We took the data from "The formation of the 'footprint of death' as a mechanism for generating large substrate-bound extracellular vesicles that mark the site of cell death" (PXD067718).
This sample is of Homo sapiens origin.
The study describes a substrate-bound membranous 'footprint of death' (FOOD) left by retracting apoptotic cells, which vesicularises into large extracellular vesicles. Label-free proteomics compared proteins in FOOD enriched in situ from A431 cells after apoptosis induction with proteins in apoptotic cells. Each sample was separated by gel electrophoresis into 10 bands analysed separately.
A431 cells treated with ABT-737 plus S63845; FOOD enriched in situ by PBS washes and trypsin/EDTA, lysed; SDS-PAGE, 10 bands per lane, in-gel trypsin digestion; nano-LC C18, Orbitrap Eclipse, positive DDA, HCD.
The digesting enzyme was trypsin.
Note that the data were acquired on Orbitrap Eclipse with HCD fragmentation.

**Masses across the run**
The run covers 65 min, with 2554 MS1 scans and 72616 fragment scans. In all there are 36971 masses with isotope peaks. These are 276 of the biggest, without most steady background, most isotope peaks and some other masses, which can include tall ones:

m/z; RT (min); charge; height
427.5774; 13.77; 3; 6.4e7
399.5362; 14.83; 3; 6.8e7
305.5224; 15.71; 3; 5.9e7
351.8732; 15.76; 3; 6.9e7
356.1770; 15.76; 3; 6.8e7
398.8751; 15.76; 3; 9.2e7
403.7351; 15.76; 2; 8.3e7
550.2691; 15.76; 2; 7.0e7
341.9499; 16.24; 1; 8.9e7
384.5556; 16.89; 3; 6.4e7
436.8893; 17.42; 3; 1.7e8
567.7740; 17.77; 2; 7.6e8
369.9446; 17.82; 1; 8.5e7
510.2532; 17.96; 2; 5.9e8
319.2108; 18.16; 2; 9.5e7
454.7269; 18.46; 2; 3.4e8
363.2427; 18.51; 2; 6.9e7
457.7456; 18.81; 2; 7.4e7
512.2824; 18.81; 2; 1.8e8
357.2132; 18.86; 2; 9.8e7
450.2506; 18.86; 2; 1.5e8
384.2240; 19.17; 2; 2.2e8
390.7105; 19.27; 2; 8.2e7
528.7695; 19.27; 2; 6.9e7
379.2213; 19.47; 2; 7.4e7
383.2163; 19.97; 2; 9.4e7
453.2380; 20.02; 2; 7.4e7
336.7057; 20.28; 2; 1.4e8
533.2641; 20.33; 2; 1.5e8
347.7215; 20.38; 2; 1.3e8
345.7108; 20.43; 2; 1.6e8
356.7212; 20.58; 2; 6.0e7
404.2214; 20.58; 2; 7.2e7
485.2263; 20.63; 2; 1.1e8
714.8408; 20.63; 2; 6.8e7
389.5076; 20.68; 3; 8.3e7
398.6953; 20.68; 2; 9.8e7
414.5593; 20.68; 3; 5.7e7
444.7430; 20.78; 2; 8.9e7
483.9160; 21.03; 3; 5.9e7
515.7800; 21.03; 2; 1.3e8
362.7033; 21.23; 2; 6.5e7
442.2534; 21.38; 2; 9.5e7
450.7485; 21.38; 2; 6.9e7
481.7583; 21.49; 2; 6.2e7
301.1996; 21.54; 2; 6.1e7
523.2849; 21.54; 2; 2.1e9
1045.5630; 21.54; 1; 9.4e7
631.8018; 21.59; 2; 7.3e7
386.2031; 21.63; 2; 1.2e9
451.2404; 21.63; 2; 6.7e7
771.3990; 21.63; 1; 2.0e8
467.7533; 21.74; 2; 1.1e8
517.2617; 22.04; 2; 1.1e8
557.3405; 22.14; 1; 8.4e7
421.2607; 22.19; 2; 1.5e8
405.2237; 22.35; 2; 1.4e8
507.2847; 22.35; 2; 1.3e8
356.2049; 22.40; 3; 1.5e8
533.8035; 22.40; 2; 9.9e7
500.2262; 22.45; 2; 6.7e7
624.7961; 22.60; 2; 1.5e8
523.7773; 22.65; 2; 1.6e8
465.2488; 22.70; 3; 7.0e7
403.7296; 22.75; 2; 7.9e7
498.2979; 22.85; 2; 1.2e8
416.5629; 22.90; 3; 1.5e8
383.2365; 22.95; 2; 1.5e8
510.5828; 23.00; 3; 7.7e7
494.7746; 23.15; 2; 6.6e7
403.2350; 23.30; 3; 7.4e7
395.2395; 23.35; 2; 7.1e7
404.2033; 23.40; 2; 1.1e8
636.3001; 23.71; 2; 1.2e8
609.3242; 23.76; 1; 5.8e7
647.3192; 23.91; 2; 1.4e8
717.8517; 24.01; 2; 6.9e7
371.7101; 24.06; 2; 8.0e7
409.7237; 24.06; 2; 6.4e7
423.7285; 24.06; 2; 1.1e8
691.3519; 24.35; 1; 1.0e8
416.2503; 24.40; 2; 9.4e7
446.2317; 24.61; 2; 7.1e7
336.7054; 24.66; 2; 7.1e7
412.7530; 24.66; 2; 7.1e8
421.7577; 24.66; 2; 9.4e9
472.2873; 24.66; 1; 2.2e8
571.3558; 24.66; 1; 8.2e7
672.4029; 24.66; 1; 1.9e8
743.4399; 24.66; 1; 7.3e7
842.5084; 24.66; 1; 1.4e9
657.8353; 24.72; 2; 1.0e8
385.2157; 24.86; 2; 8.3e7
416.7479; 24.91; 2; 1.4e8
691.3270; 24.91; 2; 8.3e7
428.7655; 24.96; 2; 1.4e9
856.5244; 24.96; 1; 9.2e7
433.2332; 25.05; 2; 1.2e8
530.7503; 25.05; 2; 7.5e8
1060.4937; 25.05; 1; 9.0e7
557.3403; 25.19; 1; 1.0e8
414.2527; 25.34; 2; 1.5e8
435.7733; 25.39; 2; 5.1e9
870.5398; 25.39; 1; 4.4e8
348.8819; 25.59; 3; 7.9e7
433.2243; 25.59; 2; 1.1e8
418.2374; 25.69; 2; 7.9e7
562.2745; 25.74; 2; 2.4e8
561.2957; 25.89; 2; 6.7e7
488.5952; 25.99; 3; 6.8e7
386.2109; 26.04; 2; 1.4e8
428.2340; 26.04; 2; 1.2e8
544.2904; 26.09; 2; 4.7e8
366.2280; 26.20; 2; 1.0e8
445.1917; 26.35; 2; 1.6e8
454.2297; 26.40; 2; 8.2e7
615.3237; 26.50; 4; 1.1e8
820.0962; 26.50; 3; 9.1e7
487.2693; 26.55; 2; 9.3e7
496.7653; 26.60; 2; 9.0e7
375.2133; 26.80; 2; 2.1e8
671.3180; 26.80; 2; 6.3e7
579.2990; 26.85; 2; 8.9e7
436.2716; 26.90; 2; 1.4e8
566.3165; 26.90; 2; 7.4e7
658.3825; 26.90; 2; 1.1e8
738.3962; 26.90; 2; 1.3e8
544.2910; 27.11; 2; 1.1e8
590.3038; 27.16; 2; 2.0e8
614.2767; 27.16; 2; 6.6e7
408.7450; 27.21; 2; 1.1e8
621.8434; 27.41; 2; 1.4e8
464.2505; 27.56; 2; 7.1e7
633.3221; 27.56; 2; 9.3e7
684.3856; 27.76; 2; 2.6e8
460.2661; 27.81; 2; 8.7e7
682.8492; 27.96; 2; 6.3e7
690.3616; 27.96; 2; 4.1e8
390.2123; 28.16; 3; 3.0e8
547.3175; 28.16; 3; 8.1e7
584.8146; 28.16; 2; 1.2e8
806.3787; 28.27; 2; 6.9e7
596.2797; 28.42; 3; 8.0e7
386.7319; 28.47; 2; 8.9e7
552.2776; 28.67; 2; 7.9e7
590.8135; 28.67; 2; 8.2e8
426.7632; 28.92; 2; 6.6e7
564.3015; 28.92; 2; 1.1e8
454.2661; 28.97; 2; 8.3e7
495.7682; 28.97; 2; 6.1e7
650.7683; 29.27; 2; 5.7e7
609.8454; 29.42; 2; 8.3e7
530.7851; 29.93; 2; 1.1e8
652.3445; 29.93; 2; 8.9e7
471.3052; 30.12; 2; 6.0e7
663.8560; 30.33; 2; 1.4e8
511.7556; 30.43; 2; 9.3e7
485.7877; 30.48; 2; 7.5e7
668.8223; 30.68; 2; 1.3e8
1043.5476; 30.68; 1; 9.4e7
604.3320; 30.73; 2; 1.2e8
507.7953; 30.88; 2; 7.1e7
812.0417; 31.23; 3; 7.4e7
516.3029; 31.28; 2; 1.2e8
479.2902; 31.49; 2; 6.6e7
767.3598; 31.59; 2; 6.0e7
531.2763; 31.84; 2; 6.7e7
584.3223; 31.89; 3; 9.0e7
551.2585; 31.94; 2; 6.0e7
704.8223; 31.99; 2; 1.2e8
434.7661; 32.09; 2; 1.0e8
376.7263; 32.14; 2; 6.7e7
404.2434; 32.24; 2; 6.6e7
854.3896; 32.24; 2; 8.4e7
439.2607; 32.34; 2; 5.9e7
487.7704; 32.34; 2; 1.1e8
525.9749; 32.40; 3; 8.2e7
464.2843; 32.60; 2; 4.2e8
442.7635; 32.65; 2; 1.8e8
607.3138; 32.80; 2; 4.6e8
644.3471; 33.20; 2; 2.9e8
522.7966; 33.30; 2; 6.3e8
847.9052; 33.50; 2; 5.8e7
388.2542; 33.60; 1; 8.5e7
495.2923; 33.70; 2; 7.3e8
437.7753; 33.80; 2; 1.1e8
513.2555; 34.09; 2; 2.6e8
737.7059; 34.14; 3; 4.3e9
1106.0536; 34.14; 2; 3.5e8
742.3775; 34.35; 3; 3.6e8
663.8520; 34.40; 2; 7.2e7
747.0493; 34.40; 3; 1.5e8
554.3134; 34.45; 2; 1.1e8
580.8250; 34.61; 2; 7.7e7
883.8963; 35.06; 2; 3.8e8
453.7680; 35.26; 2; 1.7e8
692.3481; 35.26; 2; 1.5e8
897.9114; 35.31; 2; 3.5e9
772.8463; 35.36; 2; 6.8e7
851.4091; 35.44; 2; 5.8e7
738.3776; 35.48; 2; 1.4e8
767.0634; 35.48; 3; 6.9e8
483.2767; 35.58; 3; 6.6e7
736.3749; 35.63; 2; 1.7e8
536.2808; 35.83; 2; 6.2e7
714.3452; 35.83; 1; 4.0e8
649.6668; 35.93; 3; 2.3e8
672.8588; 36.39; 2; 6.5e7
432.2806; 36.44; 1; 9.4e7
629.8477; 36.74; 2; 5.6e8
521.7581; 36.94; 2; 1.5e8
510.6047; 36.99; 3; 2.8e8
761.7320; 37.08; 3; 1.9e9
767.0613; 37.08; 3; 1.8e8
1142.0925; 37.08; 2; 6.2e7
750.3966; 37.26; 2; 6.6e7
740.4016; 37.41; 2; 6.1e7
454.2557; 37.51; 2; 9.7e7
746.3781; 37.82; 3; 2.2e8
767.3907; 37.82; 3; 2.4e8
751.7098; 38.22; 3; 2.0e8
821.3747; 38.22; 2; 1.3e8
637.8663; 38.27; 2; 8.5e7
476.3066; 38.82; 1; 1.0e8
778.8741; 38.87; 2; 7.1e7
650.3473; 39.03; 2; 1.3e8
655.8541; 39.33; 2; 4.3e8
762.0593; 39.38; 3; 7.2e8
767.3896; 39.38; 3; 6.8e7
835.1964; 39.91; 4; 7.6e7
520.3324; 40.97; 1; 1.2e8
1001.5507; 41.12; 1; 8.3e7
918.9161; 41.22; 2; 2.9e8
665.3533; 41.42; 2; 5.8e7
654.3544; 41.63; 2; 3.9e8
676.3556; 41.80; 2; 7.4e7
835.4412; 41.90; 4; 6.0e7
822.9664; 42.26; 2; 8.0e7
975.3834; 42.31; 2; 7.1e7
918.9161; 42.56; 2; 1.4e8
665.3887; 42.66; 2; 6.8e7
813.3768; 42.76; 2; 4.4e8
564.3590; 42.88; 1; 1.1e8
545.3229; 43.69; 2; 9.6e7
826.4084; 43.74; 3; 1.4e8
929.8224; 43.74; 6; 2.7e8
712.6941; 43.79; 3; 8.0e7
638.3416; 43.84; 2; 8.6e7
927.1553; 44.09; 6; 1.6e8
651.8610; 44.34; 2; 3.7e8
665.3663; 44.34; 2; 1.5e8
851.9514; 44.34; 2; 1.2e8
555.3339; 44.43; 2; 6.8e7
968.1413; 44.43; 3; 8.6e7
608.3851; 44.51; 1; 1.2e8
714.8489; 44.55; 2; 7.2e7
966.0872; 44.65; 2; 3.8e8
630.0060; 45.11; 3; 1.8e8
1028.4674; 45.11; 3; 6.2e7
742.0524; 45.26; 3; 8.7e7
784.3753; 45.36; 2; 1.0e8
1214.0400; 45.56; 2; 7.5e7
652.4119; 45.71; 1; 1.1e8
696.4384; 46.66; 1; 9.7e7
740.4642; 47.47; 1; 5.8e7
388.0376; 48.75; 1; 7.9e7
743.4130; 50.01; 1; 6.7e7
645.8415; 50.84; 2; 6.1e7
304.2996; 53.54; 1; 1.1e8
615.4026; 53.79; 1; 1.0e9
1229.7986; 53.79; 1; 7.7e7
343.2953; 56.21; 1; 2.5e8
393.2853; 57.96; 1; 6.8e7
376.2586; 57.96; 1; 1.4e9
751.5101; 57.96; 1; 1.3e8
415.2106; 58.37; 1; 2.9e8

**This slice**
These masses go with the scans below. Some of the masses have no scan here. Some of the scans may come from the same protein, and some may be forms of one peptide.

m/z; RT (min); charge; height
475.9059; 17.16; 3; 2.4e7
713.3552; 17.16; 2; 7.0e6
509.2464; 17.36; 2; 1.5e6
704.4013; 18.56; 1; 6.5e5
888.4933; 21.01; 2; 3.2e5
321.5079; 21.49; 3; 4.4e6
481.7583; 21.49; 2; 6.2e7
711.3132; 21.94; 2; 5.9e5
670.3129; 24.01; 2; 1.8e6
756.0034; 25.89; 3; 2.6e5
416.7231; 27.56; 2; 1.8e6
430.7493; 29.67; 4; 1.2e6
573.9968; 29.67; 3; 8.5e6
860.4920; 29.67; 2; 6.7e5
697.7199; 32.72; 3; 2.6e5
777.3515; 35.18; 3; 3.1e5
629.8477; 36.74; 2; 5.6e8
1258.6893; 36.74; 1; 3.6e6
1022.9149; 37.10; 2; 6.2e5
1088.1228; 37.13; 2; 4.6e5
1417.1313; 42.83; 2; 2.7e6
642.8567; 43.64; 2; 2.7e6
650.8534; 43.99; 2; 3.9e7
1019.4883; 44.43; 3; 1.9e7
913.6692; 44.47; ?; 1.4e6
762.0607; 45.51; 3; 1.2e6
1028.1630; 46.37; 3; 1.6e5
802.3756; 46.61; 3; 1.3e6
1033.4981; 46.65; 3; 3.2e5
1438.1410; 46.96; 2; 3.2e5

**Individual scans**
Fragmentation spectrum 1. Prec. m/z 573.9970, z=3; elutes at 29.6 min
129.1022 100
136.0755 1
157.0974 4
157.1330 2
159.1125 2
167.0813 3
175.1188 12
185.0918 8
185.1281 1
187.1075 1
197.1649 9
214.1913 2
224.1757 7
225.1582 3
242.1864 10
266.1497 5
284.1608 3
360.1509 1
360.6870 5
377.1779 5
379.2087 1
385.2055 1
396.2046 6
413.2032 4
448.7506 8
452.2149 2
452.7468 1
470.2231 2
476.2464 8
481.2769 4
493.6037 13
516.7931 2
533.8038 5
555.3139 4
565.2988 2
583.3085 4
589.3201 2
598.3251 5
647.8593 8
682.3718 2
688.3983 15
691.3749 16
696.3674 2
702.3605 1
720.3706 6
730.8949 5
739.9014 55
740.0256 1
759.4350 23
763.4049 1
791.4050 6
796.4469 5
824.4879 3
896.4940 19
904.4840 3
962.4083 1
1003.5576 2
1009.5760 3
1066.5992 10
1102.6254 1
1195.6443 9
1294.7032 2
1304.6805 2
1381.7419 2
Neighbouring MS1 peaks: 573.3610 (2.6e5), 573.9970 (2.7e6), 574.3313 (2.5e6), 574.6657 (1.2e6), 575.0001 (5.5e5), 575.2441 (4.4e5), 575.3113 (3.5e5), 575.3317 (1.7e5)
Interpretation: KLPSVEGLHAIVVSDR
Confidence: firm, 99%
Protein: Ragulator complex protein LAMTOR3 (LAMTOR3, Q9UHA4)
Assigned peaks: y1 at 175.1188 | y3 at 377.1779 | y4 at 476.2464 | y6 at 688.3983 | y7 at 759.4350 | y8 at 896.4940 | y8++ at 448.7506 | y9 at 1009.5760 | y10 at 1066.5992 | y10++ at 533.8038 | y11 at 1195.6443 | y11++ at 598.3251 | y12 at 1294.7032 | y12++ at 647.8593 | y13 at 1381.7419 | y13++ at 691.3749 | y14++ at 739.9014 | y14+++ at 493.6037 | y15++ at 796.4469 | b2 at 242.1864 | b8 at 824.4879 | b9++ at 481.2769 | b10++ at 516.7931 | y3-NH3 at 360.1509 | y11-H2O++ at 589.3201 | y13-H2O++ at 682.3718 | y14-H2O++ at 730.8949 | b2-H2O at 224.1757 | b2-NH3 at 225.1582 | a2 at 214.1913 | internal PS-CO at 157.0974 | internal AI-CO at 157.1330 | internal SV-CO at 159.1125 | internal PS-H2O at 167.0813 | internal PS at 185.0918 | internal AI at 185.1281 | internal SV at 187.1075 | internal PSV-H2O at 266.1497 | internal PSV at 284.1608 | internal GLHA at 379.2087 | internal PSVE at 413.2032 | internal PSVEG at 470.2231 | internal PSVEGL at 583.3085

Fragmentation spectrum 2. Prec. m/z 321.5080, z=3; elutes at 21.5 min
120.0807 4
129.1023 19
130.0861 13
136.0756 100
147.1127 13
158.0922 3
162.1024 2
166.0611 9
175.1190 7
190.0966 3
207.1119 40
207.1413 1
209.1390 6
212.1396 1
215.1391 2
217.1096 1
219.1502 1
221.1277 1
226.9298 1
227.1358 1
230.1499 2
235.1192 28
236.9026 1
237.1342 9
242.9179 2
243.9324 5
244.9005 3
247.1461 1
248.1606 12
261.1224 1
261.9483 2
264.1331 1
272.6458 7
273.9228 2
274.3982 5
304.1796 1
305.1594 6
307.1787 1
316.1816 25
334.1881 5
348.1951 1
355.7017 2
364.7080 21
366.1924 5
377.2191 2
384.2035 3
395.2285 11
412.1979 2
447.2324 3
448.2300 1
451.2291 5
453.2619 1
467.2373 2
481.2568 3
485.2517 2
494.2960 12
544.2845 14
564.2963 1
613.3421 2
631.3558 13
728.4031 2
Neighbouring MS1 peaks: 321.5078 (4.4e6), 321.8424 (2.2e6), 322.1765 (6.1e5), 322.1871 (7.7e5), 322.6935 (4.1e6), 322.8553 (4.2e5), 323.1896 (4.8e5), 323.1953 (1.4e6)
Interpretation: AYPHVFTK
Confidence: firm, 99%
Protein: Cytochrome b-c1 complex subunit 8 (UQCRQ, O14949)
Assigned peaks: y1 at 147.1127 | y2 at 248.1606 | y3 at 395.2285 | y4 at 494.2960 | y5 at 631.3558 | y5++ at 316.1816 | y6 at 728.4031 | y6++ at 364.7080 | y1-H2O at 129.1023 | y1-NH3 at 130.0861 | y2-H2O at 230.1499 | y3-H2O at 377.2191 | y5-H2O at 613.3421 | y5-H2O++ at 307.1787 | y6-H2O++ at 355.7017 | a2 at 207.1119 | internal HV-CO at 209.1390 | internal VF-CO at 219.1502 | internal PH at 235.1192 | internal HV at 237.1342 | internal VF at 247.1461 | internal YP at 261.1224 | internal PHV at 334.1881 | internal HVF at 384.2035 | internal PHVF at 481.2568 | internal HVFT at 485.2517 | imm. F at 120.0807 | imm. Y at 136.0756

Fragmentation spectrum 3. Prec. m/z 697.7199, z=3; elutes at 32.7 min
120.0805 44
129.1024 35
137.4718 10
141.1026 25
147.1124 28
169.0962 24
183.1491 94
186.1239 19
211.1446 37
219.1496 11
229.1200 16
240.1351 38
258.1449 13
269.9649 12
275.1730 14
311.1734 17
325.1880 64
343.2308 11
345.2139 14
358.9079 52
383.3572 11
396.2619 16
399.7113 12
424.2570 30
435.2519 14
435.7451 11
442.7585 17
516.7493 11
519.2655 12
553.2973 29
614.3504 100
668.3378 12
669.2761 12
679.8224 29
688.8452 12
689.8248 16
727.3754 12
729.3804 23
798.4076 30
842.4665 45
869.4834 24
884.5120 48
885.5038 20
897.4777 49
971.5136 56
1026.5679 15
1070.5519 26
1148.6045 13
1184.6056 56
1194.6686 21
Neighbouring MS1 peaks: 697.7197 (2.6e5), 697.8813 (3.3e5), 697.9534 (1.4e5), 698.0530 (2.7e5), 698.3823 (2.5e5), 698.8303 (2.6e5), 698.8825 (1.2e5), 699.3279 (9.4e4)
Interpretation: no reliable match

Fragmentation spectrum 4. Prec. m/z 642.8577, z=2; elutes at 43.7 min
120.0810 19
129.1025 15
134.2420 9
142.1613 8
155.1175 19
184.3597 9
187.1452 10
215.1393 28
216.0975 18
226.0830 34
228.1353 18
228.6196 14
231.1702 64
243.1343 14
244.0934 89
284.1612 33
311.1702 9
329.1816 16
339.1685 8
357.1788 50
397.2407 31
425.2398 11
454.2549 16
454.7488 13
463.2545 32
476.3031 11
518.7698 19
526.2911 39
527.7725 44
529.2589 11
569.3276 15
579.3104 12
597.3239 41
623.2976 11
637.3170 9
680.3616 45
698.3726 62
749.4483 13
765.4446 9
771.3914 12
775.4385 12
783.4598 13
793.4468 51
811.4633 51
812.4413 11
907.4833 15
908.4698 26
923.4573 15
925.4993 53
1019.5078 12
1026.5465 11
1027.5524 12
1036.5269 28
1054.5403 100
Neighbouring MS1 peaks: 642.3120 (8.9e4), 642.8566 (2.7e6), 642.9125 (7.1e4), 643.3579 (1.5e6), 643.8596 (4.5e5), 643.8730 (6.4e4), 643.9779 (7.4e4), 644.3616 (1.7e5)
Interpretation: [Delta:H(2)C(2)]-EKLEATINELV
Confidence: fair, 80%
Protein: Thioredoxin (TXN, P10599), if the peptide is right
Assigned peaks: y2 at 231.1702 | b2 at 284.1612 | b3 at 397.2407 | b4 at 526.2911 | b5 at 597.3239 | b6 at 698.3726 | b7 at 811.4633 | b8 at 925.4993 | b8++ at 463.2545 | b9 at 1054.5403 | b9++ at 527.7725 | y5-H2O at 569.3276 | b5-H2O at 579.3104 | b6-H2O at 680.3616 | b7-H2O at 793.4468 | b8-H2O at 907.4833 | b8-NH3 at 908.4698 | b8-H2O++ at 454.2549 | b9-H2O at 1036.5269 | b9-H2O++ at 518.7698 | a7 at 783.4598 | a9 at 1026.5465 | internal TI-CO at 187.1452 | internal TI at 215.1393 | internal NE-CO at 216.0975 | internal NE-H2O at 226.0830 | internal IN at 228.1353 | internal LE at 243.1343 | internal NE at 244.0934 | internal TIN-H2O at 311.1702 | internal TIN at 329.1816 | internal INE-H2O at 339.1685 | internal INE at 357.1788 | a9 M+1 at 1027.5524

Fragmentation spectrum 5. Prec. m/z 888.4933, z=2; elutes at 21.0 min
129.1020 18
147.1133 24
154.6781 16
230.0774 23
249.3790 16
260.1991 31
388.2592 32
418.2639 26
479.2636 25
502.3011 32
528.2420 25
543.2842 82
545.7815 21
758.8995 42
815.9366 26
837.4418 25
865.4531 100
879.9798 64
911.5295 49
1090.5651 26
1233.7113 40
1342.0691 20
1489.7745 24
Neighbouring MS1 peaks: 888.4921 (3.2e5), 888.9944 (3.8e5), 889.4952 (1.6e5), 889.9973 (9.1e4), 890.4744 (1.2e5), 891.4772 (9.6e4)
Interpretation: RKEEPPQPQLANGALK
Confidence: good, 90%
Protein: GEL complex subunit OPTI (RAB5IF, Q9BUV8)
Assigned peaks: y1 at 147.1133 | y2 at 260.1991 | y4 at 388.2592 | y5 at 502.3011 | y9 at 911.5295 | y12 at 1233.7113 | b4 at 543.2842 | b7 at 865.4531 | b9 at 1090.5651 | b9++ at 545.7815 | b14++ at 758.8995 | y1-H2O at 129.1020 | prec-NH3++ at 879.9798

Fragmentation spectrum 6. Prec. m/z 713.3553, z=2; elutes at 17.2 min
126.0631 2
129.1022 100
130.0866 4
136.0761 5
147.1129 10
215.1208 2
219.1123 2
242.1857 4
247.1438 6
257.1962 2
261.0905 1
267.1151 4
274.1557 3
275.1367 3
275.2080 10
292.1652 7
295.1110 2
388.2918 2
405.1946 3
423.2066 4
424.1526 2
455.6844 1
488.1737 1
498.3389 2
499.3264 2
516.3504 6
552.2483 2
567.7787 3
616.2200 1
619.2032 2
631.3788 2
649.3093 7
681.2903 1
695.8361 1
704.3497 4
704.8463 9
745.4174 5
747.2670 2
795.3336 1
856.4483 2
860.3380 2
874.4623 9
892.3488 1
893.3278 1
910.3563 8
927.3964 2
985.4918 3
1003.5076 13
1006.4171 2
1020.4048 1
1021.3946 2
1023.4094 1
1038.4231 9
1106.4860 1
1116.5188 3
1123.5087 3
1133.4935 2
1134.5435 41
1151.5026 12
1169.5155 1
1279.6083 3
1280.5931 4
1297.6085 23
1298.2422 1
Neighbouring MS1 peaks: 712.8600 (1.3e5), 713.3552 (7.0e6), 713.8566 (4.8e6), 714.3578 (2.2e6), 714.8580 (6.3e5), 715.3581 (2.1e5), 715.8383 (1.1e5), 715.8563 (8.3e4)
Interpretation: KYMEENDQLKK
Confidence: firm, 99%
Protein: B-cell receptor-associated protein 31 (BCAP31, P51572)
Assigned peaks: y1 at 147.1129 | y2 at 275.2080 | y3 at 388.2918 | y4 at 516.3504 | y5 at 631.3788 | y6 at 745.4174 | y7 at 874.4623 | y8 at 1003.5076 | y9 at 1134.5435 | y9++ at 567.7787 | y10 at 1297.6085 | y10++ at 649.3093 | b2 at 292.1652 | b3 at 423.2066 | b4 at 552.2483 | b5 at 681.2903 | b6 at 795.3336 | b7 at 910.3563 | b7++ at 455.6844 | b8 at 1038.4231 | b9 at 1151.5026 | b10 at 1279.6083 | y1-H2O at 129.1022 | y1-NH3 at 130.0866 | y2-H2O at 257.1962 | y4-H2O at 498.3389 | y4-NH3 at 499.3264 | y7-H2O at 856.4483 | y8-H2O at 985.4918 | y10-NH3 at 1280.5931 | b2-H2O at 274.1557 | b2-NH3 at 275.1367 | b3-H2O at 405.1946 | b7-H2O at 892.3488 | b7-NH3 at 893.3278 | b8-H2O at 1020.4048 | b8-NH3 at 1021.3946 | b9-H2O at 1133.4935 | a9 at 1123.5087 | prec-H2O++ at 704.3497 | prec-NH3++ at 704.8463 | internal LK at 242.1857 | internal ME at 261.0905 | internal YM-CO at 267.1151 | internal YM at 295.1110 | internal YME at 424.1526 | imm. Y at 136.0761

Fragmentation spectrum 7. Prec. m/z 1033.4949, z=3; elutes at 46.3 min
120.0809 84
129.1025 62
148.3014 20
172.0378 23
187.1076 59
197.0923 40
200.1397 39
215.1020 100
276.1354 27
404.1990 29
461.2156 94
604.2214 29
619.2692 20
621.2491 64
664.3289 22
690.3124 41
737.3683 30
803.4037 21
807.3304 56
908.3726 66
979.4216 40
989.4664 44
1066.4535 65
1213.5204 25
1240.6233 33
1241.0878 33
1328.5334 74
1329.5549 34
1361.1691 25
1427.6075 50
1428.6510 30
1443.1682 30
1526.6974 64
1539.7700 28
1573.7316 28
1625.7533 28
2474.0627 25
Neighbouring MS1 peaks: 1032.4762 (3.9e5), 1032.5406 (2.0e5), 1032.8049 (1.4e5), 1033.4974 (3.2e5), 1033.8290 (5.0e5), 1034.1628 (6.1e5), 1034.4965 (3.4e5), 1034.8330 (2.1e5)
Interpretation: [Acetyl]-TAFQEALDAAGDKLVVVDFSATWC[Carbamidomethyl]GPC[Carbamidomethyl]K
Confidence: good, 85%
Protein: Thioredoxin (TXN, P10599)
Assigned peaks: y3 at 404.1990 | y4 at 461.2156 | y5 at 621.2491 | y6 at 807.3304 | y7 at 908.3726 | y8 at 979.4216 | y9 at 1066.4535 | y10 at 1213.5204 | y11 at 1328.5334 | y12 at 1427.6075 | y13 at 1526.6974 | y14 at 1625.7533 | y23++ at 1240.6233 | b2 at 215.1020 | b5 at 619.2692 | b6 at 690.3124 | b7 at 803.4037 | b9 at 989.4664 | b14++ at 737.3683 | y1-H2O at 129.1025 | y5-NH3 at 604.2214 | b2-H2O at 197.0923 | a2 at 187.1076 | internal FQ at 276.1354 | imm. F at 120.0809

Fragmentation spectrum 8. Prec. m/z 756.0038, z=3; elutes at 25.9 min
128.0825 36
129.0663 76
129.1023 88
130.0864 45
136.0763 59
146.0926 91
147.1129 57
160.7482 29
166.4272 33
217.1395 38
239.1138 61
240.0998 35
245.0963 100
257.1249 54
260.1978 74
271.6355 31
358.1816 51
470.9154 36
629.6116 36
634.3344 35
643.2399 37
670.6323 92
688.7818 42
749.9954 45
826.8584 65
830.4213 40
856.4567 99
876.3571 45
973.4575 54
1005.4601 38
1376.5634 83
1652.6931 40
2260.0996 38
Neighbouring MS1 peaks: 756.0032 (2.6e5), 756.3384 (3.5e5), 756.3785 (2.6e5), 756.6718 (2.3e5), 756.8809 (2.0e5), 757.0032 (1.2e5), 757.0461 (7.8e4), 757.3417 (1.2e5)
Interpretation: QQPM[Oxidation]IYIC[Carbamidomethyl]GEC[Carbamidomethyl]HTENEIK
Confidence: good, 90%
Protein: DNA-directed RNA polymerases I, II, and III subunit RPABC4 (POLR2K, P53803)
Assigned peaks: y1 at 147.1129 | y2 at 260.1978 | y11 at 1376.5634 | y11++ at 688.7818 | y13 at 1652.6931 | y13++ at 826.8584 | y16+++ at 670.6323 | b2 at 257.1249 | y1-H2O at 129.1023 | y1-NH3 at 130.0864 | y6-H2O++ at 358.1816 | b2-H2O at 239.1138 | b2-NH3 at 240.0998 | prec-H2O+++ at 749.9954 | internal PM[Oxidation] at 245.0963 | imm. Y at 136.0763

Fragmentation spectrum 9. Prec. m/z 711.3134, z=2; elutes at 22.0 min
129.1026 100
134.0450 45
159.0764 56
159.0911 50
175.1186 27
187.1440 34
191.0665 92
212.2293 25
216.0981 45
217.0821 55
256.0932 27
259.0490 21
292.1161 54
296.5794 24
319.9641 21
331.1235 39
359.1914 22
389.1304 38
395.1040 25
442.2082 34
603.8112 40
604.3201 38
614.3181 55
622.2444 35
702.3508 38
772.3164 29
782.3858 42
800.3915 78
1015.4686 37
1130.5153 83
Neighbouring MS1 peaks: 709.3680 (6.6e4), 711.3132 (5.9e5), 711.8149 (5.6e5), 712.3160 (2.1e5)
Interpretation: KTEPSAWSQDTGD
Confidence: firm, 99%
Protein: Protein LYRIC (MTDH, Q86UE4)
Assigned peaks: y1 at 134.0450 | y2 at 191.0665 | y3 at 292.1161 | b3 at 359.1914 | b6 at 614.3181 | b7 at 800.3915 | b9 at 1015.4686 | b10 at 1130.5153 | y4-H2O at 389.1304 | b7-H2O at 782.3858 | internal SA at 159.0764 | internal SQ at 216.0981 | internal DT at 217.0821 | internal SQD at 331.1235 | internal PSAW at 442.2082 | imm. W at 159.0911

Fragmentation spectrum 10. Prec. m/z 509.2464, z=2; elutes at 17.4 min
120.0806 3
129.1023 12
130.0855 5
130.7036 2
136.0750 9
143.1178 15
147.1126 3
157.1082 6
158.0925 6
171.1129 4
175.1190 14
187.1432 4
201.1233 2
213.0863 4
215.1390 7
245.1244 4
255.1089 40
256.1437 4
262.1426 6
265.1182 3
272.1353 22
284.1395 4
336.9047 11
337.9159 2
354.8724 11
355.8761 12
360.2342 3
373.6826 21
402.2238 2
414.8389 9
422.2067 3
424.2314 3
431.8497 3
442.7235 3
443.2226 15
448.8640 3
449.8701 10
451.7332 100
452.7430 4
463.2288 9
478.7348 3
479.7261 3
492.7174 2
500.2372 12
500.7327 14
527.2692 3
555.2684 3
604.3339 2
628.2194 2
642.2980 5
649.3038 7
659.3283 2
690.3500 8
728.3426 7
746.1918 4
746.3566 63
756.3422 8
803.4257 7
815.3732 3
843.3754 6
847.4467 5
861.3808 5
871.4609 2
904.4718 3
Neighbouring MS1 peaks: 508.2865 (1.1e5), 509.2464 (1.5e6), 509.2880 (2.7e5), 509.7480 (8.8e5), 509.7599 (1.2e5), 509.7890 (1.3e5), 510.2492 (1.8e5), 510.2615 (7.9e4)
Interpretation: DRPWSNSR
Confidence: firm, 99%
Protein: CDC42 small effector protein 1 (CDC42SE1, Q9NRR8)
Assigned peaks: y1 at 175.1190 | y4 at 463.2288 | y5 at 649.3038 | y6 at 746.3566 | y6++ at 373.6826 | y7++ at 451.7332 | b2 at 272.1353 | b4 at 555.2684 | b5 at 642.2980 | b6 at 756.3422 | b7 at 843.3754 | y1-H2O at 157.1082 | y1-NH3 at 158.0925 | y2-NH3 at 245.1244 | y6-H2O at 728.3426 | y7-H2O++ at 442.7235 | y7-NH3++ at 443.2226 | b2-NH3 at 255.1089 | a4 at 527.2692 | prec-H2O++ at 500.2372 | prec-NH3++ at 500.7327 | internal PW-CO at 256.1437 | internal PW at 284.1395

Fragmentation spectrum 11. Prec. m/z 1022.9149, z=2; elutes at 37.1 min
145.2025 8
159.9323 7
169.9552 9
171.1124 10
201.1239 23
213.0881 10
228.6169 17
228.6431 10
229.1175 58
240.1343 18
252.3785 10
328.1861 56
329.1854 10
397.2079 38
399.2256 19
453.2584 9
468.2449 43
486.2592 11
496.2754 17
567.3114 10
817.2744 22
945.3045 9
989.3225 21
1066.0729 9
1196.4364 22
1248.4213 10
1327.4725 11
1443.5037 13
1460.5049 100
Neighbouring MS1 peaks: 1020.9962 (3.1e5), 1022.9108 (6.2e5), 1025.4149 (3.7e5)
Interpretation: DLVASVPDMQGDGEDNHMD
Confidence: good, 90%
Protein: Dr1-associated corepressor (DRAP1, Q14919)
Assigned peaks: y7 at 817.2744 | y9 at 989.3225 | y11 at 1248.4213 | y13 at 1460.5049 | b2 at 229.1175 | b3 at 328.1861 | b4 at 399.2256 | b5 at 486.2592 | b5-H2O at 468.2449 | b6-H2O at 567.3114 | a2 at 201.1239 | internal VA at 171.1124 | internal PD at 213.0881

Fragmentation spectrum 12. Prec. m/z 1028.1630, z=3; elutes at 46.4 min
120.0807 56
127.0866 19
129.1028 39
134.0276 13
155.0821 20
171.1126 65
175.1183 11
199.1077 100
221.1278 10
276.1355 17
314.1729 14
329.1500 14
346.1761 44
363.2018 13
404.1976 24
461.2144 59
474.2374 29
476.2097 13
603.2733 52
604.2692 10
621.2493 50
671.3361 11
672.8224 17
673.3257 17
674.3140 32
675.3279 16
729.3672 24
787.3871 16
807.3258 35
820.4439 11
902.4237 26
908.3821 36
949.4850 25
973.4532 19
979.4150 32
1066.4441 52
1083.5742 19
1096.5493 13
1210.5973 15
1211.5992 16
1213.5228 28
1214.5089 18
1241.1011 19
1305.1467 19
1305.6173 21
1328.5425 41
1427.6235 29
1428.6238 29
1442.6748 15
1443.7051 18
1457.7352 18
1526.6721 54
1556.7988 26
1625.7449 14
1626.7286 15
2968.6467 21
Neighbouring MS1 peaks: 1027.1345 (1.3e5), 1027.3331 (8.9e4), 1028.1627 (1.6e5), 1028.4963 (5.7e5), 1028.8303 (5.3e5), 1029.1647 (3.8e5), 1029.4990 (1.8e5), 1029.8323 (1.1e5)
Against scan 7, this peptide measures about 16.00 Da lighter. The peaks in common include that scan's y7, y8, y9, y10, y11, y12, y13 and y14. Moved by the same mass, divided by the ion's charge: scan 7's b2 to 199.1077, b5 to 603.2733, b6 to 674.3140, b9 to 973.4532, b14++ to 729.3672.
Interpretation: [Delta:H(2)C(2)]-TAFQEALDAAGDKLVVVDFSATWC[Carbamidomethyl]GPC[Carbamidomethyl]K
Confidence: good, 85%
Protein: Thioredoxin (TXN, P10599)
Assigned peaks: y3 at 404.1976 | y4 at 461.2144 | y5 at 621.2493 | y6 at 807.3258 | y7 at 908.3821 | y8 at 979.4150 | y9 at 1066.4441 | y10 at 1213.5228 | y11 at 1328.5425 | y12 at 1427.6235 | y13 at 1526.6721 | y14 at 1625.7449 | y24++ at 1305.1467 | y26++ at 1442.6748 | b2 at 199.1077 | b3 at 346.1761 | b4 at 474.2374 | b5 at 603.2733 | b6 at 674.3140 | b7 at 787.3871 | b8 at 902.4237 | b9 at 973.4532 | b13++ at 672.8224 | b14 at 1457.7352 | b14++ at 729.3672 | b15 at 1556.7988 | y1-H2O at 129.1028 | a2 at 171.1126 | internal GP-CO at 127.0866 | internal GP at 155.0821 | internal FQ at 276.1355 | internal EAL at 314.1729 | imm. F at 120.0807 | b13++ M+1 at 673.3257 | y12 M+1 at 1428.6238

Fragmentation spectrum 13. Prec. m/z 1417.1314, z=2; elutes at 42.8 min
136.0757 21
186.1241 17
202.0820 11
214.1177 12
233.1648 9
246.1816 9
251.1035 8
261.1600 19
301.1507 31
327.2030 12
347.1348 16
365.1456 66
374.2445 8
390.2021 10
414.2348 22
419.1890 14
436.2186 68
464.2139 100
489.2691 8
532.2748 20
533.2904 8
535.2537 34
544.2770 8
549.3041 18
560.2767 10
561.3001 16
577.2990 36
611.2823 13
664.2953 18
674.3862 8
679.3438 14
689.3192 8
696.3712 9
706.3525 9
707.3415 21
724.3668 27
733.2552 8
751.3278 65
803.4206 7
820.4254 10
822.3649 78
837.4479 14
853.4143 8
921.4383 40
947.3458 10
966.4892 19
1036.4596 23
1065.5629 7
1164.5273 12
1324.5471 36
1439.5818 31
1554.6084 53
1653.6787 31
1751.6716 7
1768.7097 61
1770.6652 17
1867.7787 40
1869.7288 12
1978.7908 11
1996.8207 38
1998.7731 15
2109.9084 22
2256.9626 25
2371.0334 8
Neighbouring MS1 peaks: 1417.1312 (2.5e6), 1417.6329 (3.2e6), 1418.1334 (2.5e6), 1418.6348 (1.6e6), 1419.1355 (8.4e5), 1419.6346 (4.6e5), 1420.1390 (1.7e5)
Interpretation: YSNVIFLEVDVDDC[Carbamidomethyl]QDVASEC[Carbamidomethyl]EVK
Confidence: firm, 99%
Protein: Thioredoxin (TXN, P10599)
Assigned peaks: y2 at 246.1816 | y4 at 535.2537 | y5 at 664.2953 | y6 at 751.3278 | y7 at 822.3649 | y8 at 921.4383 | y9 at 1036.4596 | y10 at 1164.5273 | y11 at 1324.5471 | y12 at 1439.5818 | y13 at 1554.6084 | y14 at 1653.6787 | y15 at 1768.7097 | y16 at 1867.7787 | y17 at 1996.8207 | y18 at 2109.9084 | y19 at 2256.9626 | b2 at 251.1035 | b3 at 365.1456 | b4 at 464.2139 | b5 at 577.2990 | b6 at 724.3668 | b7 at 837.4479 | b8 at 966.4892 | b9 at 1065.5629 | y15-NH3 at 1751.6716 | y17-H2O at 1978.7908 | b3-H2O at 347.1348 | b5-NH3 at 560.2767 | b6-H2O at 706.3525 | b6-NH3 at 707.3415 | b7-NH3 at 820.4254 | a4 at 436.2186 | a5 at 549.3041 | a6 at 696.3712 | internal NV-CO at 186.1241 | internal SN at 202.0820 | internal NV at 214.1177 | internal IF-CO at 233.1648 | internal IF at 261.1600 | internal SNV at 301.1507 | internal NVI at 327.2030 | internal IFL at 374.2445 | internal FLE at 390.2021 | internal SNVI at 414.2348 | internal FLEV at 489.2691 | imm. Y at 136.0757

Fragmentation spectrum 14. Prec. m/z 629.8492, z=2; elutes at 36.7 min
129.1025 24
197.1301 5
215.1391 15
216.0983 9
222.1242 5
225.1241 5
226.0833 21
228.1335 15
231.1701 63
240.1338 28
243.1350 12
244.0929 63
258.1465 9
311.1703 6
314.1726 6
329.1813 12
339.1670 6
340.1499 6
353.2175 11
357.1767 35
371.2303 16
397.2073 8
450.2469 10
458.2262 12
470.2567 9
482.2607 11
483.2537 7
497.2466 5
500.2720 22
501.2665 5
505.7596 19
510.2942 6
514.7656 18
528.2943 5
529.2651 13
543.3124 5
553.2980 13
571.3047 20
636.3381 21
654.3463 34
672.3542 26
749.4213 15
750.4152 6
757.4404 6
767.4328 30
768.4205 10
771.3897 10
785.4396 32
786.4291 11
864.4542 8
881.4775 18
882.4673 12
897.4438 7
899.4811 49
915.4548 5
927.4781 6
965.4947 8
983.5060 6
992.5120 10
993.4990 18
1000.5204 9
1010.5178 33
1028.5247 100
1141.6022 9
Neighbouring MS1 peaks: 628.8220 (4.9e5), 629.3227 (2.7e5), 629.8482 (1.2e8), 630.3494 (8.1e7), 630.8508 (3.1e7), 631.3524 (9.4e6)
Interpretation: EKLEATINELV
Confidence: firm, 99%
Protein: Thioredoxin (TXN, P10599)
Assigned peaks: y2 at 231.1701 | b2 at 258.1465 | b3 at 371.2303 | b4 at 500.2720 | b5 at 571.3047 | b6 at 672.3542 | b7 at 785.4396 | b8 at 899.4811 | b8++ at 450.2469 | b9 at 1028.5247 | b9++ at 514.7656 | b10 at 1141.6022 | b2-H2O at 240.1338 | b3-H2O at 353.2175 | b4-H2O at 482.2607 | b5-H2O at 553.2980 | b6-H2O at 654.3463 | b7-H2O at 767.4328 | b7-NH3 at 768.4205 | b8-H2O at 881.4775 | b8-NH3 at 882.4673 | b9-H2O at 1010.5178 | b9-H2O++ at 505.7596 | a5 at 543.3124 | a7 at 757.4404 | internal TI-H2O at 197.1301 | internal TI at 215.1391 | internal NE-CO at 216.0983 | internal LE-H2O at 225.1241 | internal NE-H2O at 226.0833 | internal IN at 228.1335 | internal LE at 243.1350 | internal NE at 244.0929 | internal TIN-H2O at 311.1703 | internal LEA at 314.1726 | internal TIN at 329.1813 | internal INE-H2O at 339.1670 | internal INE at 357.1767 | internal TINE at 458.2262 | internal INEL at 470.2567

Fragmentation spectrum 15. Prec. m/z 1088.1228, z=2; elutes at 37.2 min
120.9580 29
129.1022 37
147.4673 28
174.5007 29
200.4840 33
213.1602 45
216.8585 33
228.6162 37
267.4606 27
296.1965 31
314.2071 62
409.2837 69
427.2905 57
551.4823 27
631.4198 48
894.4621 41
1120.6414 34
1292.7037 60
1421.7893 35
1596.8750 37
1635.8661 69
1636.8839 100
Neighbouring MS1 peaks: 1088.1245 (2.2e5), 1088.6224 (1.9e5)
Interpretation: LVTLISQQATLLASNEAFKK
Confidence: good, 90%
Protein: B-cell receptor-associated protein 31 (BCAP31, P51572)
Assigned peaks: y8 at 894.4621 | y10 at 1120.6414 | y12 at 1292.7037 | y15 at 1635.8661 | b2 at 213.1602 | b3 at 314.2071 | b4 at 427.2905 | y1-H2O at 129.1022 | b3-H2O at 296.1965 | b4-H2O at 409.2837

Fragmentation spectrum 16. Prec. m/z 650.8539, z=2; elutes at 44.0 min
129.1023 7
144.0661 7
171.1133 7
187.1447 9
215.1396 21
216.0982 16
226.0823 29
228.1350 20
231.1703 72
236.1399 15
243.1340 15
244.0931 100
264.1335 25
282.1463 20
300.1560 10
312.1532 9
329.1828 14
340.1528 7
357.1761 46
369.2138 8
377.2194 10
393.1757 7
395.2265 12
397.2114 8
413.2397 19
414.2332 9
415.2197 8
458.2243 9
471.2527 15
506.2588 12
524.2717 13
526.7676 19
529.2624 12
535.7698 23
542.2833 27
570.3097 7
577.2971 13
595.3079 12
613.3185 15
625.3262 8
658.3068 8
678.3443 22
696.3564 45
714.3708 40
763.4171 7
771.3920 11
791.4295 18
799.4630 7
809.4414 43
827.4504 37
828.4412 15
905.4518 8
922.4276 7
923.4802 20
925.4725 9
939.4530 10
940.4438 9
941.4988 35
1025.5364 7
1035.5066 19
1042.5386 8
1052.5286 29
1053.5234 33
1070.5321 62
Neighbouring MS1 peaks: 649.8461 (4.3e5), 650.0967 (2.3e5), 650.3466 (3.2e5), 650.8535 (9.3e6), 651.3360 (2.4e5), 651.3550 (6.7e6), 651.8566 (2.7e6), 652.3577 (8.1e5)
Against scan 14, the neutral mass is about 42.01 Da heavier. The peaks in common include scan 14's y2. Moved by the same mass: that scan's b2 to 300.1560, b3 to 413.2397, b4 to 542.2833, b5 to 613.3185, b6 to 714.3708.
Interpretation: [Acetyl]-EKLEATINELV
Confidence: fair, 80%
Protein: Thioredoxin (TXN, P10599), if the peptide is right
Assigned peaks: y2 at 231.1703 | b2 at 300.1560 | b3 at 413.2397 | b4 at 542.2833 | b5 at 613.3185 | b6 at 714.3708 | b7 at 827.4504 | b7++ at 414.2332 | b8 at 941.4988 | b8++ at 471.2527 | b9 at 1070.5321 | b9++ at 535.7698 | y5-NH3 at 570.3097 | b2-H2O at 282.1463 | b3-H2O at 395.2265 | b4-H2O at 524.2717 | b5-H2O at 595.3079 | b6-H2O at 696.3564 | b7-H2O at 809.4414 | b8-H2O at 923.4802 | b9-H2O at 1052.5286 | b9-NH3 at 1053.5234 | b9-H2O++ at 526.7676 | a1 at 144.0661 | a9 at 1042.5386 | internal TI-CO at 187.1447 | internal TI at 215.1396 | internal NE-CO at 216.0982 | internal NE-H2O at 226.0823 | internal IN at 228.1350 | internal LE at 243.1340 | internal NE at 244.0931 | internal TIN at 329.1828 | internal INE at 357.1761 | internal LEAT at 415.2197 | internal TINE at 458.2243

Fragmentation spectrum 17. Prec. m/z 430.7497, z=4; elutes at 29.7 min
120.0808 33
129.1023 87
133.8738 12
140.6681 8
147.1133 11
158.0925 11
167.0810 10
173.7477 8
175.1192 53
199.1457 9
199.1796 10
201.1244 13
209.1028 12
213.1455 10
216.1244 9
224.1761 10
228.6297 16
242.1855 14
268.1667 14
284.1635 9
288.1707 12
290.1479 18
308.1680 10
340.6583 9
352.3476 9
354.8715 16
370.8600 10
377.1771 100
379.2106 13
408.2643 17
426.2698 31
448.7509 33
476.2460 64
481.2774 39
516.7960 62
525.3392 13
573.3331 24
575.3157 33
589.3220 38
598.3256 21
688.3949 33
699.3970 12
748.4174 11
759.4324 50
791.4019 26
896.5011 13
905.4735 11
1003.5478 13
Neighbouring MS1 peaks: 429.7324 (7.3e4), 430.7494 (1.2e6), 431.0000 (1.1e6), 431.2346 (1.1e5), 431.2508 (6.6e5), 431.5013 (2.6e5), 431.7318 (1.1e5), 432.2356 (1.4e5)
The same neutral mass as scan 1, at another charge and at about the same time. The peaks in common include that scan's y1, y3, y4, y6, y7, y8, y8++ and y11++.
Interpretation: KLPSVEGLHAIVVSDR
Confidence: firm, 99%
Protein: Ragulator complex protein LAMTOR3 (LAMTOR3, Q9UHA4)
Assigned peaks: y1 at 175.1192 | y2 at 290.1479 | y3 at 377.1771 | y4 at 476.2460 | y5 at 575.3157 | y6 at 688.3949 | y7 at 759.4324 | y8 at 896.5011 | y8++ at 448.7509 | y11++ at 598.3256 | b2 at 242.1855 | b4 at 426.2698 | b5 at 525.3392 | b9++ at 481.2774 | b10++ at 516.7960 | b11++ at 573.3331 | y1-NH3 at 158.0925 | y11-H2O++ at 589.3220 | b2-H2O at 224.1761 | b4-H2O at 408.2643 | internal VV at 199.1457 | internal HA at 209.1028 | internal GLHA at 379.2106

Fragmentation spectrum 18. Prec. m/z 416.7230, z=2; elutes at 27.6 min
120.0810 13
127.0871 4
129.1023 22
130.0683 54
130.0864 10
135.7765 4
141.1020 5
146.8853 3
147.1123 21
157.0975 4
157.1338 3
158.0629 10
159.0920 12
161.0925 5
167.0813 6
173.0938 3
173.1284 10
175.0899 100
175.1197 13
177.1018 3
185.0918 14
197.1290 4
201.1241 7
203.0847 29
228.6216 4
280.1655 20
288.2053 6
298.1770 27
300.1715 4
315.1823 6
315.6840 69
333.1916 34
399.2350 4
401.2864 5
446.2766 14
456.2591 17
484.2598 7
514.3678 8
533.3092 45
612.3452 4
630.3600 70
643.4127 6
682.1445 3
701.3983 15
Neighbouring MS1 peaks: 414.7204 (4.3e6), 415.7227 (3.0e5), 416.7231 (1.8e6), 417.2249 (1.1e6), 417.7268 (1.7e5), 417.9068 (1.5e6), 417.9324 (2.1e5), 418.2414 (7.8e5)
Interpretation: MAPSLWK
Confidence: firm, 99%
Protein: ER membrane protein complex subunit 5 (MMGT1, Q8N4V1)
Assigned peaks: y1 at 147.1123 | y2 at 333.1916 | y3 at 446.2766 | y4 at 533.3092 | y5 at 630.3600 | y5++ at 315.6840 | y6 at 701.3983 | b2 at 203.0847 | y1-H2O at 129.1023 | y1-NH3 at 130.0864 | y2-H2O at 315.1823 | y5-H2O at 612.3452 | a2 at 175.0899 | internal PS-CO at 157.0975 | internal PS-H2O at 167.0813 | internal SL-CO at 173.1284 | internal PS at 185.0918 | internal SL at 201.1241 | internal PSL-H2O at 280.1655 | internal PSL at 298.1770 | internal LW at 300.1715 | imm. W at 159.0920

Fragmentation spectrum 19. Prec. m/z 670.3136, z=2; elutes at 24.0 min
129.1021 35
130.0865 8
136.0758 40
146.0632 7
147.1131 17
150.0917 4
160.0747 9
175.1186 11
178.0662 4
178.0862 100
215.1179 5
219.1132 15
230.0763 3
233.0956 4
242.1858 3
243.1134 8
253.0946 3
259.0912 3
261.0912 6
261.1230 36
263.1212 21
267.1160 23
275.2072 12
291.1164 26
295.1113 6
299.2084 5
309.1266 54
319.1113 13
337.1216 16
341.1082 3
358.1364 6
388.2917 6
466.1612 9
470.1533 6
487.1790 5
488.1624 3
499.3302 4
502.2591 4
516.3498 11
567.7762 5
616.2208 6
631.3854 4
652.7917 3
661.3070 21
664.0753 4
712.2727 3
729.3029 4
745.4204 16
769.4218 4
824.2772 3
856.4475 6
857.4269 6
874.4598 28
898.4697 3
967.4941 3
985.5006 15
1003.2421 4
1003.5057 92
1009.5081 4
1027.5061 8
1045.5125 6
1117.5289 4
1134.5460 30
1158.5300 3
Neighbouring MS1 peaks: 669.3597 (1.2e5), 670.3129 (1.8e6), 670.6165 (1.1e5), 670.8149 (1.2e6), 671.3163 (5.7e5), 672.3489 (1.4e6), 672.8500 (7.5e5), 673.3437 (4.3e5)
Relative to scan 6, this peptide measures about 86.08 Da lighter. Shared peaks include that scan's y2, y3, y4, y6, y7, y8, y9 and y9++. Moved by the same mass: that scan's b3 to 337.1216 (b2 here), b4 to 466.1612 (b3 here), b7 to 824.2772 (b6 here).
Interpretation: [Acetyl]-YMEENDQLKK
Confidence: fair, 80%
Protein: B-cell receptor-associated protein 31 (BCAP31, P51572), if the peptide is right
Assigned peaks: y1 at 147.1131 | y2 at 275.2072 | y3 at 388.2917 | y4 at 516.3498 | y6 at 745.4204 | y7 at 874.4598 | y8 at 1003.5057 | y8++ at 502.2591 | y9 at 1134.5460 | y9++ at 567.7762 | b2 at 337.1216 | b3 at 466.1612 | b6 at 824.2772 | y1-H2O at 129.1021 | y1-NH3 at 130.0865 | y7-H2O at 856.4475 | y8-H2O at 985.5006 | y9-NH3 at 1117.5289 | b2-H2O at 319.1113 | a1 at 178.0862 | a2 at 309.1266 | prec-H2O++ at 661.3070 | internal ND at 230.0763 | internal ME-CO at 233.0956 | internal LK at 242.1858 | internal EE at 259.0912 | internal ME at 261.0912 | internal NDQ at 358.1364 | internal ENDQ at 487.1790 | internal EEND at 488.1624 | imm. Y at 136.0758

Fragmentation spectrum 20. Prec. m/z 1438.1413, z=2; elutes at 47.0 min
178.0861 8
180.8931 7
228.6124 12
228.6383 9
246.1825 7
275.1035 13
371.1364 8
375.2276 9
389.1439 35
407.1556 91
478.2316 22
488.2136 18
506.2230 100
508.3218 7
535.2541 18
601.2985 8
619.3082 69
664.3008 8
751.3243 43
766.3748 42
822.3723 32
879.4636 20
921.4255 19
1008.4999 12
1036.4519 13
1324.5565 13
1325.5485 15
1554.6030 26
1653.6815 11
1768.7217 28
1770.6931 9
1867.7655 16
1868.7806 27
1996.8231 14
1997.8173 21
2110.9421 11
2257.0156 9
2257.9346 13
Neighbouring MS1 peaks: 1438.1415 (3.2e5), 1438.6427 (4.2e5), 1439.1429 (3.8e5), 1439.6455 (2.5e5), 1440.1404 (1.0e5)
Relative to scan 13, this peptide measures about 42.02 Da heavier. Recurring here: scan 13's y8, y9, y11, y13, y14, y15, y16 and y17. Moved by the same mass: scan 13's b3 to 407.1556, b4 to 506.2230, b5 to 619.3082, b6 to 766.3748, b7 to 879.4636.
Interpretation: [Acetyl]-YSNVIFLEVDVDDC[Carbamidomethyl]QDVASEC[Carbamidomethyl]EVK
Confidence: good, 90%
Protein: Thioredoxin (TXN, P10599)
Assigned peaks: y2 at 246.1825 | y3 at 375.2276 | y4 at 535.2541 | y5 at 664.3008 | y6 at 751.3243 | y7 at 822.3723 | y8 at 921.4255 | y9 at 1036.4519 | y11 at 1324.5565 | y13 at 1554.6030 | y14 at 1653.6815 | y15 at 1768.7217 | y16 at 1867.7655 | y17 at 1996.8231 | b3 at 407.1556 | b4 at 506.2230 | b5 at 619.3082 | b6 at 766.3748 | b7 at 879.4636 | b8 at 1008.4999 | b2-H2O at 275.1035 | b3-H2O at 389.1439 | b4-H2O at 488.2136 | b5-H2O at 601.2985 | a1 at 178.0861 | a4 at 478.2316 | y11 M+1 at 1325.5485 | y16 M+1 at 1868.7806 | y17 M+1 at 1997.8173

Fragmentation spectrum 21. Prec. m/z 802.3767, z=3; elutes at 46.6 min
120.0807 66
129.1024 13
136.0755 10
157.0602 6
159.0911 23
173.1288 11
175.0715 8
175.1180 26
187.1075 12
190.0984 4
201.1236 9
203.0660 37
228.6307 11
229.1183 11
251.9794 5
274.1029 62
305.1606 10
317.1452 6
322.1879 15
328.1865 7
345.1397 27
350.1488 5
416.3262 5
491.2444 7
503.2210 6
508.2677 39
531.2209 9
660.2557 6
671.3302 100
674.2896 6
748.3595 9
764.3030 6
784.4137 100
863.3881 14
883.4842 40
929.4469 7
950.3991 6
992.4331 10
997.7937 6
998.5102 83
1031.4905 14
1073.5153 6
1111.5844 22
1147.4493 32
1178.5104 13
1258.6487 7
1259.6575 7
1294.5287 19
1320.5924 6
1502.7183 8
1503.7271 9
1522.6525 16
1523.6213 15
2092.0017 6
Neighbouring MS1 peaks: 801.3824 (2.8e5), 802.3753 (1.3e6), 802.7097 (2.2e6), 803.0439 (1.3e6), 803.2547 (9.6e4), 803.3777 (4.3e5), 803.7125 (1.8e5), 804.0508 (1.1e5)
Interpretation: SDAAWEDKDEFLDVIYWFR
Confidence: firm, 99%
Protein: GEL complex subunit OPTI (RAB5IF, Q9BUV8)
Assigned peaks: y1 at 175.1180 | y2 at 322.1879 | y3 at 508.2677 | y4 at 671.3302 | y5 at 784.4137 | y6 at 883.4842 | y7 at 998.5102 | y8 at 1111.5844 | y9 at 1258.6487 | y11 at 1502.7183 | b2 at 203.0660 | b3 at 274.1029 | b4 at 345.1397 | b5 at 531.2209 | b6 at 660.2557 | b10 at 1147.4493 | b11 at 1294.5287 | b13 at 1522.6525 | y2-NH3 at 305.1606 | y3-NH3 at 491.2444 | y14-NH3++ at 929.4469 | a2 at 175.0715 | a4 at 317.1452 | a5 at 503.2210 | internal LD-CO at 201.1236 | internal LD at 229.1183 | internal LDV at 328.1865 | internal YW at 350.1488 | imm. F at 120.0807 | imm. Y at 136.0755 | imm. W at 159.0911 | y9 M+1 at 1259.6575 | y11 M+1 at 1503.7271

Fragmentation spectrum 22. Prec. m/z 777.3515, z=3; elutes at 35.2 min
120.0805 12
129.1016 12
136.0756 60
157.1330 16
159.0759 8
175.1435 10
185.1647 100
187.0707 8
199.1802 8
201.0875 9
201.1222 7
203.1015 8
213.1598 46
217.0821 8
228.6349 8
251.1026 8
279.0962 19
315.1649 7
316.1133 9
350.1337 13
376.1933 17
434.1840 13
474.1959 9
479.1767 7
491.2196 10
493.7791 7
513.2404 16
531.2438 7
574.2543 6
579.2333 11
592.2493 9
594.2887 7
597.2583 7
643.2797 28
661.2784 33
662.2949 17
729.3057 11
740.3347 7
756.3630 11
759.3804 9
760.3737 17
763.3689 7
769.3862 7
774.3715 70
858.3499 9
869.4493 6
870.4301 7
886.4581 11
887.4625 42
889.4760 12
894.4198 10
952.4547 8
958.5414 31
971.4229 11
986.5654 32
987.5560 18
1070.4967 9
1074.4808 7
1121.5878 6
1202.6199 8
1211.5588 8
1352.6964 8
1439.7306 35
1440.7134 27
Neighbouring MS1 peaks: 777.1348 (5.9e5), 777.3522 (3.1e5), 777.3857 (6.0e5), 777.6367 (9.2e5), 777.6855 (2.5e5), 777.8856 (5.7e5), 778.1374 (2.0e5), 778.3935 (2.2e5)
Interpretation: no confident match

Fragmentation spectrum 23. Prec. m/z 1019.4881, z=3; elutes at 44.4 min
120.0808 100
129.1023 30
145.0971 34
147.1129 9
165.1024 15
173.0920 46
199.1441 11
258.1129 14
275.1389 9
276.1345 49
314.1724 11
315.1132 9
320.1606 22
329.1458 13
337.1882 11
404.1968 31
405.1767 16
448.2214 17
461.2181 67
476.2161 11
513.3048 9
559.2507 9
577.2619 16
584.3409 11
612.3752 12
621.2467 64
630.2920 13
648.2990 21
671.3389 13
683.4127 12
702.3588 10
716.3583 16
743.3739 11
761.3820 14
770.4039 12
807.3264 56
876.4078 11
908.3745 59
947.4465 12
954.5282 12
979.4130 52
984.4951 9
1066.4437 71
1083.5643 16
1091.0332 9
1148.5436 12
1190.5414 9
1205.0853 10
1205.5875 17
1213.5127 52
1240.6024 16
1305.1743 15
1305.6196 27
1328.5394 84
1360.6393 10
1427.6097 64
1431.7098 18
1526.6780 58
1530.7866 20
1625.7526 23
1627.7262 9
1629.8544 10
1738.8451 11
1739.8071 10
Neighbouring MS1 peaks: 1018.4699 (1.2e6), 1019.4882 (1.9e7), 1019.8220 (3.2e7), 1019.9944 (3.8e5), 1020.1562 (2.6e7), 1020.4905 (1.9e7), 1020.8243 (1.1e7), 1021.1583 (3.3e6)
Against scan 12, the neutral mass is about 26.02 Da lighter. The peaks in common include scan 12's y7, y8, y9, y10, y11, y12, y13 and y14. Moved by the same mass: scan 12's b3 to 320.1606, b4 to 448.2214, b5 to 577.2619, b6 to 648.2990, b8 to 876.4078.
Interpretation: TAFQEALDAAGDKLVVVDFSATWC[Carbamidomethyl]GPC[Carbamidomethyl]K
Confidence: firm, 99%
Protein: Thioredoxin (TXN, P10599)
Assigned peaks: y1 at 147.1129 | y3 at 404.1968 | y4 at 461.2181 | y5 at 621.2467 | y6 at 807.3264 | y7 at 908.3745 | y8 at 979.4130 | y9 at 1066.4437 | y10 at 1213.5127 | y11 at 1328.5394 | y12 at 1427.6097 | y13 at 1526.6780 | y14 at 1625.7526 | y15 at 1738.8451 | y20++ at 1091.0332 | y21++ at 1148.5436 | y22++ at 1205.0853 | y23++ at 1240.6024 | b2 at 173.0920 | b3 at 320.1606 | b4 at 448.2214 | b5 at 577.2619 | b6 at 648.2990 | b7 at 761.3820 | b8 at 876.4078 | b9 at 947.4465 | b12 at 1190.5414 | b14 at 1431.7098 | b14++ at 716.3583 | b15 at 1530.7866 | b16 at 1629.8544 | y1-H2O at 129.1023 | y25-NH3++ at 1360.6393 | b5-H2O at 559.2507 | b6-H2O at 630.2920 | b7-H2O at 743.3739 | a2 at 145.0971 | internal VV at 199.1441 | internal FQ at 276.1345 | internal EAL at 314.1724 | internal C[Carbamidomethyl]GP at 315.1132 | internal QEA at 329.1458 | internal FQE at 405.1767 | internal AFQE at 476.2161 | imm. F at 120.0808 | y22++ M+1 at 1205.5875

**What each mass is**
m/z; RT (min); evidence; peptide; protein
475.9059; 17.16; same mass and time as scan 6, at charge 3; KYMEENDQLKK; BCAP31
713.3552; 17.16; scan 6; KYMEENDQLKK; BCAP31
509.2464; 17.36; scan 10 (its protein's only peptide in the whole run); DRPWSNSR; CDC42SE1 (rests on one peptide)
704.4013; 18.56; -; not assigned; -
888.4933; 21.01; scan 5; RKEEPPQPQLANGALK; RAB5IF
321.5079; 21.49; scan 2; AYPHVFTK; UQCRQ
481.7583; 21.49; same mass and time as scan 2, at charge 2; AYPHVFTK; UQCRQ
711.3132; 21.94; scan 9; KTEPSAWSQDTGD; MTDH
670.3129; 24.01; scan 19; [Acetyl]-YMEENDQLKK (uncertain); BCAP31, if the peptide is right
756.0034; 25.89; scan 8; QQPM[Oxidation]IYIC[Carbamidomethyl]GEC[Carbamidomethyl]HTENEIK; POLR2K
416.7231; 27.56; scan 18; MAPSLWK; MMGT1
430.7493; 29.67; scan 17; KLPSVEGLHAIVVSDR; LAMTOR3
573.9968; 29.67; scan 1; KLPSVEGLHAIVVSDR; LAMTOR3
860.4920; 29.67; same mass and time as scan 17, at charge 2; KLPSVEGLHAIVVSDR; LAMTOR3
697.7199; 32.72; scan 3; not assigned; -
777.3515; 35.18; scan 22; not assigned; -
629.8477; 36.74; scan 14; EKLEATINELV; TXN
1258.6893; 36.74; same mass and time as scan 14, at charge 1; EKLEATINELV; TXN
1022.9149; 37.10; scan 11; DLVASVPDMQGDGEDNHMD; DRAP1
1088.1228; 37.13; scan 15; LVTLISQQATLLASNEAFKK; BCAP31
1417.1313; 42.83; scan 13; YSNVIFLEVDVDDC[Carbamidomethyl]QDVASEC[Carbamidomethyl]EVK; TXN
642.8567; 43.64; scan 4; [Delta:H(2)C(2)]-EKLEATINELV (uncertain); TXN, if the peptide is right
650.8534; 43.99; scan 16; [Acetyl]-EKLEATINELV (uncertain); TXN, if the peptide is right
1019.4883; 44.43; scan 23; TAFQEALDAAGDKLVVVDFSATWC[Carbamidomethyl]GPC[Carbamidomethyl]K; TXN
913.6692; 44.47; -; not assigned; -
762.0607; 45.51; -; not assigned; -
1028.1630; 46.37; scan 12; [Delta:H(2)C(2)]-TAFQEALDAAGDKLVVVDFSATWC[Carbamidomethyl]GPC[Carbamidomethyl]K; TXN
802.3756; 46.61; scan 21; SDAAWEDKDEFLDVIYWFR; RAB5IF
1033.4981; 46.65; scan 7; [Acetyl]-TAFQEALDAAGDKLVVVDFSATWC[Carbamidomethyl]GPC[Carbamidomethyl]K; TXN
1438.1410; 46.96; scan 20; [Acetyl]-YSNVIFLEVDVDDC[Carbamidomethyl]QDVASEC[Carbamidomethyl]EVK; TXN

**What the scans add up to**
- Scans 5 and 21: 2 peptides of GEL complex subunit OPTI (RAB5IF, Q9BUV8). These scans cover residues 6-21 and 31-49 of its 137 residues.
- Scans 6 and 15: 2 peptides of B-cell receptor-associated protein 31 (BCAP31, P51572). These scans cover residues 119-138 and 149-159 of its 246 residues. Scan 19 may belong here too.
- Scans 7, 12, 13, 14, 20 and 23: 3 peptides of Thioredoxin (TXN, P10599). These scans cover residues 9-36, 49-72 and 95-105 of its 105 residues. Scans 4 and 16 may belong here too.